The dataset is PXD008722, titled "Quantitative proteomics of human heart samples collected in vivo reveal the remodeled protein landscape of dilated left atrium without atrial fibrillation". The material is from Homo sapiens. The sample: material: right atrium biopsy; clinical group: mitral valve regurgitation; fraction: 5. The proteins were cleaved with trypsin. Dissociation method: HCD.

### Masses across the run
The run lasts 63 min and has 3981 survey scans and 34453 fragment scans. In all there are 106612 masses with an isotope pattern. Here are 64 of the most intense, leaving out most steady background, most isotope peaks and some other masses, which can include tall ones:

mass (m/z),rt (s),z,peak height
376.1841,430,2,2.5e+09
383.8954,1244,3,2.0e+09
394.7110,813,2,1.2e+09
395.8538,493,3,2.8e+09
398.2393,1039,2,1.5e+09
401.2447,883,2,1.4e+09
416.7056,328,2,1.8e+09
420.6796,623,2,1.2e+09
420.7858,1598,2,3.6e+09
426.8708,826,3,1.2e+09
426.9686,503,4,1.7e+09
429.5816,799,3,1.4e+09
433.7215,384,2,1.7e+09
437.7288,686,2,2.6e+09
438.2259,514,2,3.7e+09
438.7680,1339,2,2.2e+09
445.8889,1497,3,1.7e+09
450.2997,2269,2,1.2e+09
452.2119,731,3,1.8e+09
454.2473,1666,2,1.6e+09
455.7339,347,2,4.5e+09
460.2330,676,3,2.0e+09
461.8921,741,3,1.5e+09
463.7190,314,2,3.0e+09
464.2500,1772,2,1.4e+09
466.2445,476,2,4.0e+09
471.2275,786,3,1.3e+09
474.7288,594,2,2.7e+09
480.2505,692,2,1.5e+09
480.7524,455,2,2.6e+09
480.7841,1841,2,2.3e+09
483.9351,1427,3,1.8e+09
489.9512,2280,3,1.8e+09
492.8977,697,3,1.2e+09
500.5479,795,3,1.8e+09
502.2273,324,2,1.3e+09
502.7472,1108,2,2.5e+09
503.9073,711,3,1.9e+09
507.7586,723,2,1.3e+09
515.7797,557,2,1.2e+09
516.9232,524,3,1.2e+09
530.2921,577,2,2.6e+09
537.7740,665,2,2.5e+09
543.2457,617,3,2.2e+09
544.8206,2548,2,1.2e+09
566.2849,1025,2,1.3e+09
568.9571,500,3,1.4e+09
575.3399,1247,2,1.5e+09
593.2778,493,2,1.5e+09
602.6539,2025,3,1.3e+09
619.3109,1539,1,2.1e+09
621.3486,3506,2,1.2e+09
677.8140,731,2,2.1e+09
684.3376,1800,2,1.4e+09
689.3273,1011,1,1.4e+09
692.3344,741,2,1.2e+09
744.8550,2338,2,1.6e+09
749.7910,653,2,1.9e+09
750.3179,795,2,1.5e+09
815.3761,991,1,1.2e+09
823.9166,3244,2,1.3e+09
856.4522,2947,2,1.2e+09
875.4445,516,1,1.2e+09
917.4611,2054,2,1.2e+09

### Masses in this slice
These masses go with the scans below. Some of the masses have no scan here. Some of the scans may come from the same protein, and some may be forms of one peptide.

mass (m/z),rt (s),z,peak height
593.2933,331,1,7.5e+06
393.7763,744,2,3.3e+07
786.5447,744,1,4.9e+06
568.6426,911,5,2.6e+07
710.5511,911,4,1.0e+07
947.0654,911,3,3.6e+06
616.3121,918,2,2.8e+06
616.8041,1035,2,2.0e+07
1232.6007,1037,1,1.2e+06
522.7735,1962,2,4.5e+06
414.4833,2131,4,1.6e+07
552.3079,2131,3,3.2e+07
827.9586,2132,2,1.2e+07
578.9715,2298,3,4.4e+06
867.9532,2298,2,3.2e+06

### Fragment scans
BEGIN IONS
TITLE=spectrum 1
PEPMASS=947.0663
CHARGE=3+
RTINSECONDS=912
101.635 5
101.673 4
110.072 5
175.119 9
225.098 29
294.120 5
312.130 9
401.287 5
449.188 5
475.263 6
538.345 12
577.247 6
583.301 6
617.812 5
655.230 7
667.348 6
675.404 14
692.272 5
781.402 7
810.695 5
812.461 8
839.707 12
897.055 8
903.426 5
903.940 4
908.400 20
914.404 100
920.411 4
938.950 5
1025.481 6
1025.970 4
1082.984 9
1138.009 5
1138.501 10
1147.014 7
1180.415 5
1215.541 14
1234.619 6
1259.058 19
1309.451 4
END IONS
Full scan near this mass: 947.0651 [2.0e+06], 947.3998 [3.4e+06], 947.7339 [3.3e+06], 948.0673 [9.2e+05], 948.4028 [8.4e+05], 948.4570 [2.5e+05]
Peak annotations: [(175.119, "y1"), (401.287, "y3"), (538.345, "y4"), (675.404, "y5"), (812.461, "y6"), (475.263, "y7 2+"), (583.301, "y9 2+"), (225.098, "b2"), (312.130, "b3"), (449.188, "b4"), (577.247, "b5"), (692.272, "b6"), (1180.415, "b10"), (1309.451, "b11"), (655.230, "b11 2+"), (1234.619, "y10-H3PO4"), (617.812, "y10-H3PO4 2+"), (667.348, "y11-H3PO4 2+"), (781.402, "y13-H3PO4 2+"), (1082.984, "y18-H3PO4 2+"), (1147.014, "y19-H3PO4 2+"), (1215.541, "y20-H3PO4 2+"), (1259.058, "y21-H3PO4 2+"), (294.120, "b3-H2O"), (914.404, "prec-H3PO4 3+"), (110.072, "imm H")]
Suggested sequence: SHSHQDEDEDEVVS(+79.97)SEHHHHILR
Posterior probability: 85%
Next best: SHSHQDEDEDEVVSS(+79.97)EHHHHILR - 10%
Too few site-determining ions to place the modification firmly.
Protein: Sarcoplasmic reticulum histidine-rich calcium-binding protein (HRC, P23327)

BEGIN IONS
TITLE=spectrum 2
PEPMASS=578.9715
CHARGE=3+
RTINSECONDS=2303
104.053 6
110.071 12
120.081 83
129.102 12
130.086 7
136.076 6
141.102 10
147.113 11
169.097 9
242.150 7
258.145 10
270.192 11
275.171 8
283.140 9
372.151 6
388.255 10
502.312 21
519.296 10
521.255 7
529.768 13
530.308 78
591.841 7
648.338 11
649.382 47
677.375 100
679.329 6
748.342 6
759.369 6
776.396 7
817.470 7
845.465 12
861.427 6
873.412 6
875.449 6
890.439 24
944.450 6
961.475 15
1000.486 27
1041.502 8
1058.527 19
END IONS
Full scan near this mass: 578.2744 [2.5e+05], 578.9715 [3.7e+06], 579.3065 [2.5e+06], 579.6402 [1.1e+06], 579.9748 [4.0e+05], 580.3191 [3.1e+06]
Peak annotations: [(147.113, "y1"), (275.171, "y2"), (388.255, "y3"), (519.296, "y4"), (648.338, "y5"), (776.396, "y6"), (890.439, "y7"), (961.475, "y8"), (1058.527, "y9"), (529.768, "y9 2+"), (270.192, "b2"), (530.308, "b4"), (677.375, "b5"), (845.465, "b7"), (129.102, "y1-H2O"), (130.086, "y1-NH3"), (258.145, "y2-NH3"), (759.369, "y6-NH3"), (873.412, "y7-NH3"), (944.450, "y8-NH3"), (1041.502, "y9-NH3"), (521.255, "y9-NH3 2+"), (502.312, "a4"), (649.382, "a5"), (817.470, "a7"), (141.102, "int PA-CO"), (169.097, "int PA"), (242.150, "int LQ"), (283.140, "int PAN"), (372.151, "int NQE"), (104.053, "imm M"), (120.081, "imm F"), (136.076, "imm Y")]
Suggested sequence: RIPYFPANQEMLQK
Posterior probability: 99%
Protein: Adenylosuccinate synthetase isozyme 1 (ADSS1, Q8N142)

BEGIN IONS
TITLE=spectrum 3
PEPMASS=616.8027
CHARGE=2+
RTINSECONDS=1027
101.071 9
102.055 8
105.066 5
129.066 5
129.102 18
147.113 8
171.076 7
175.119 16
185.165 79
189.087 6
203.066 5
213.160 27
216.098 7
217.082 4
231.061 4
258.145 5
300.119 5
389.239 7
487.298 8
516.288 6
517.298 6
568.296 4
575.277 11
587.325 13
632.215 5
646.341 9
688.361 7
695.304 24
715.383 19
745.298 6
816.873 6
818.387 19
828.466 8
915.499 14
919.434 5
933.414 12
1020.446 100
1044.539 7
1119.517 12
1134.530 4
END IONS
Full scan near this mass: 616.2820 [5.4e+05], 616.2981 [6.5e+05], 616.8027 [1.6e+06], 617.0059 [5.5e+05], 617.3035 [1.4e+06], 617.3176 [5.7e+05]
Peak annotations: [(147.113, "y1"), (389.239, "y3"), (517.298, "y4"), (646.341, "y5"), (818.387, "y7"), (933.414, "y8"), (1020.446, "y9"), (1119.517, "y10"), (213.160, "b2"), (129.102, "y1-H2O"), (258.145, "y2-H2O"), (185.165, "a2"), (203.066, "int SN(+0.98)"), (101.071, "imm Q"), (102.055, "imm E")]
Suggested sequence: IVSN(+0.98)GDEQLEK
Posterior probability: 99%
Protein: Rab GTPase-activating protein 1-like (RABGAP1L, Q5R372)

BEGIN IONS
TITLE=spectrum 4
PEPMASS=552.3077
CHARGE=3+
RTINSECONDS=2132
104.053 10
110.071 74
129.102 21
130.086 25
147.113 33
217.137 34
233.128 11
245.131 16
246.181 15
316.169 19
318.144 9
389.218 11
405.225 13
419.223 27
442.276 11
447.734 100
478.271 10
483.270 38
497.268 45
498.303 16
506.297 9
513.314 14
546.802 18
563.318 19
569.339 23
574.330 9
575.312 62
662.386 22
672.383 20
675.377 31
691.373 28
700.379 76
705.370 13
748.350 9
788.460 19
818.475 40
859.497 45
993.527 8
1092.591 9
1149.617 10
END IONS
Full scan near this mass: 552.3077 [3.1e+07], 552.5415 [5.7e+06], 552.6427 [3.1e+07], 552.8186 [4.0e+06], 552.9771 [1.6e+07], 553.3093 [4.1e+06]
Peak annotations: [(147.113, "y1"), (246.181, "y2"), (506.297, "y4"), (563.318, "y5"), (662.386, "y6"), (818.475, "y8"), (478.271, "y9 2+"), (498.303, "b4"), (569.339, "b5"), (700.379, "b6"), (419.223, "b7 2+"), (447.734, "b8 2+"), (993.527, "b9"), (497.268, "b9 2+"), (1092.591, "b10"), (546.802, "b10 2+"), (1149.617, "b11"), (575.312, "b11 2+"), (705.370, "b13 2+"), (129.102, "y1-H2O"), (130.086, "y1-NH3"), (672.383, "a6"), (318.144, "int GPY"), (104.053, "imm M"), (110.071, "imm H")]
Suggested sequence: IRIDAMHGVVGPYVK
Posterior probability: 99%
Protein: Phosphoglucomutase-1 (PGM1, P36871)

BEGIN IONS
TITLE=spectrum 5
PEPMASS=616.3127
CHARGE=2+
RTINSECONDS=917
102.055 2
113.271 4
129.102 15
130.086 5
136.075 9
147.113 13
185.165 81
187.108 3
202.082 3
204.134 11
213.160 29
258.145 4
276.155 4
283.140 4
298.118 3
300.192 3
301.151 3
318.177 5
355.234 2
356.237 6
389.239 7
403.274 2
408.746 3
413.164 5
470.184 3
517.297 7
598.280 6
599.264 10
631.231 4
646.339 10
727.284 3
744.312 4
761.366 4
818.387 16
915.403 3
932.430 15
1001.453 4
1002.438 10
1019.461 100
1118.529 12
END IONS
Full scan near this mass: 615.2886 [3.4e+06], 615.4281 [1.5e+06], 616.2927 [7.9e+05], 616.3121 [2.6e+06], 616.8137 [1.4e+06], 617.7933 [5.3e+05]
Against scan 3, this peptide measures about 0.98 Da lighter. Recurring here: that scan's b2, y1, y3, y4, y5 and y7. Moved by the same mass: that scan's y8 to 932.430, y9 to 1019.461, y10 to 1118.529.
Peak annotations: [(147.113, "y1"), (276.155, "y2"), (389.239, "y3"), (517.297, "y4"), (646.339, "y5"), (761.366, "y6"), (818.387, "y7"), (932.430, "y8"), (1019.461, "y9"), (1118.529, "y10"), (213.160, "b2"), (300.192, "b3"), (129.102, "y1-H2O"), (130.086, "y1-NH3"), (258.145, "y2-H2O"), (915.403, "y8-NH3"), (1001.453, "y9-H2O"), (1002.438, "y9-NH3"), (185.165, "a2"), (187.108, "int VS"), (202.082, "int SN"), (283.140, "int VSN-H2O"), (301.151, "int VSN"), (102.055, "imm E")]
Suggested sequence: IVSNGDEQLEK
Posterior probability: 99%
Protein: Rab GTPase-activating protein 1-like (RABGAP1L, Q5R372)

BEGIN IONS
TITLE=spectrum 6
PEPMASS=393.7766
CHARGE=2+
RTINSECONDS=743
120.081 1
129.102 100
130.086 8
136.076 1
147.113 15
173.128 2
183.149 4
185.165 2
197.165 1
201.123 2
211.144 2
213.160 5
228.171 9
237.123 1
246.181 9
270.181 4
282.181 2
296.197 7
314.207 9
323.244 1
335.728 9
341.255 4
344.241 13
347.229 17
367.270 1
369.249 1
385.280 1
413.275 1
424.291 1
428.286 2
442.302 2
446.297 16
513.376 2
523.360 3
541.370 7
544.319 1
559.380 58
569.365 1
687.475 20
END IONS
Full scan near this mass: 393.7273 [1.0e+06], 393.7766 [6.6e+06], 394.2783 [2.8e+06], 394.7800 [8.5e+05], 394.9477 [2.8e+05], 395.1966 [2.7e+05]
Peak annotations: [(147.113, "y1"), (246.181, "y2"), (347.229, "y3"), (446.297, "y4"), (559.380, "y5"), (687.475, "y6"), (344.241, "y6 2+"), (228.171, "b2"), (341.255, "b3"), (541.370, "b5"), (129.102, "y1-H2O"), (130.086, "y1-NH3"), (428.286, "y4-H2O"), (335.728, "y6-NH3 2+"), (211.144, "b2-NH3"), (323.244, "b3-H2O"), (523.360, "b5-H2O"), (513.376, "a5"), (173.128, "int VT-CO"), (185.165, "int IV-CO"), (201.123, "int VT"), (213.160, "int IV"), (296.197, "int IVT-H2O"), (314.207, "int IVT"), (413.275, "int IVTV"), (442.302, "int KIVT")]
Suggested sequence: VKIVTVK
Posterior probability: 99%
Protein: Phosphoglucomutase-1 (PGM1, P36871)

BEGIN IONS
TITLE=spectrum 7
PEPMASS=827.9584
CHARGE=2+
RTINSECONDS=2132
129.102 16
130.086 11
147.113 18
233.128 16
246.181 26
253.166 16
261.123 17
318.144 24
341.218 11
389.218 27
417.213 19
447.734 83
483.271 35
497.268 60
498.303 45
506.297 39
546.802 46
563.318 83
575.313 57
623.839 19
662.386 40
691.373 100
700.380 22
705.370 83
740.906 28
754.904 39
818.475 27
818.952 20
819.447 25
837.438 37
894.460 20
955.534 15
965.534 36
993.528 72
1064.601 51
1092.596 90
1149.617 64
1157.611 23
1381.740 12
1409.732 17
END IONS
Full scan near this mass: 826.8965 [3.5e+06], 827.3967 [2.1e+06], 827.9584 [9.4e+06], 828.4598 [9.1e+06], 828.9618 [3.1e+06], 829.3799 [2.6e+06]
The same neutral mass as scan 4, in a different charge state and at about the same time. Recurring here: that scan's b11 2+, b13 2+, y1, y2, y4, y5, y6 and y8.
Peak annotations: [(147.113, "y1"), (246.181, "y2"), (506.297, "y4"), (563.318, "y5"), (662.386, "y6"), (818.475, "y8"), (955.534, "y9"), (1157.611, "y11"), (498.303, "b4"), (700.380, "b6"), (837.438, "b7"), (894.460, "b8"), (447.734, "b8 2+"), (993.528, "b9"), (497.268, "b9 2+"), (1092.596, "b10"), (546.802, "b10 2+"), (1149.617, "b11"), (575.313, "b11 2+"), (623.839, "b12 2+"), (1409.732, "b13"), (705.370, "b13 2+"), (754.904, "b14 2+"), (129.102, "y1-H2O"), (130.086, "y1-NH3"), (253.166, "b2-NH3"), (965.534, "a9"), (1064.601, "a10"), (1381.740, "a13"), (818.952, "prec-H2O 2+"), (819.447, "prec-NH3 2+"), (233.128, "int PY-CO"), (261.123, "int PY"), (318.144, "int GPY"), (417.213, "int VGPY")]
Suggested sequence: IRIDAMHGVVGPYVK
Posterior probability: 99%
Protein: Phosphoglucomutase-1 (PGM1, P36871)

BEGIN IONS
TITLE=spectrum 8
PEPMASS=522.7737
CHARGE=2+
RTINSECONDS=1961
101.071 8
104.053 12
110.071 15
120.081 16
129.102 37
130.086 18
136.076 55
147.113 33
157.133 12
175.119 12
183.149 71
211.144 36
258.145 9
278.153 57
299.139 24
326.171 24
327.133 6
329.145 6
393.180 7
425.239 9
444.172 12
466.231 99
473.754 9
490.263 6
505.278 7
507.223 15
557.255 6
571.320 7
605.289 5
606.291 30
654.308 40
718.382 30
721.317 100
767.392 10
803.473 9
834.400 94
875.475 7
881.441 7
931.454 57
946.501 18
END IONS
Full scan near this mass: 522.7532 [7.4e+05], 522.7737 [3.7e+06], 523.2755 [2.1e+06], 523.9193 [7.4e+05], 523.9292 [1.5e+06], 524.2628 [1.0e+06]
Peak annotations: [(147.113, "y1"), (278.153, "y2"), (393.180, "y3"), (507.223, "y4"), (606.291, "y5"), (721.317, "y6"), (834.400, "y7"), (931.454, "y8"), (466.231, "y8 2+"), (211.144, "b2"), (767.392, "b7"), (129.102, "y1-H2O"), (130.086, "y1-NH3"), (183.149, "a2"), (326.171, "int PLD"), (329.145, "int DVN"), (425.239, "int PLDV"), (444.172, "int DVND"), (654.308, "int PLDVND"), (104.053, "imm M")]
Suggested sequence: IPLDVNDMK
Posterior probability: 99%
Protein: Cysteine desulfurase (NFS1, Q9Y697)

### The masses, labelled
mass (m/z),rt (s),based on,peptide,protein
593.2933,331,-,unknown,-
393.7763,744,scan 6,VKIVTVK,PGM1
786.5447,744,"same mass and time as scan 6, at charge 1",VKIVTVK,PGM1
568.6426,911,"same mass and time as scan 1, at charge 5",SHSHQDEDEDEVVS(+79.97)SEHHHHILR (site uncertain),HRC
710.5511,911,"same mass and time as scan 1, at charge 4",SHSHQDEDEDEVVS(+79.97)SEHHHHILR (site uncertain),HRC
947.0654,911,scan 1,SHSHQDEDEDEVVS(+79.97)SEHHHHILR (site uncertain),HRC
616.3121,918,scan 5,IVSNGDEQLEK,RABGAP1L
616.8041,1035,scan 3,IVSN(+0.98)GDEQLEK,RABGAP1L
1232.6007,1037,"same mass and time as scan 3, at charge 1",IVSN(+0.98)GDEQLEK,RABGAP1L
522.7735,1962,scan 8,IPLDVNDMK,NFS1
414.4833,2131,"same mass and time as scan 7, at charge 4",IRIDAMHGVVGPYVK,PGM1
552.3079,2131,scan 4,IRIDAMHGVVGPYVK,PGM1
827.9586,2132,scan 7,IRIDAMHGVVGPYVK,PGM1
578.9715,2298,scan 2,RIPYFPANQEMLQK,ADSS1
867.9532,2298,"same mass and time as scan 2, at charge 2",RIPYFPANQEMLQK,ADSS1

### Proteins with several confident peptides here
- Scans 4, 6 and 7: 2 peptides of Phosphoglucomutase-1 (PGM1, P36871). These scans cover residues 2-8 and 220-234 of its 562 residues.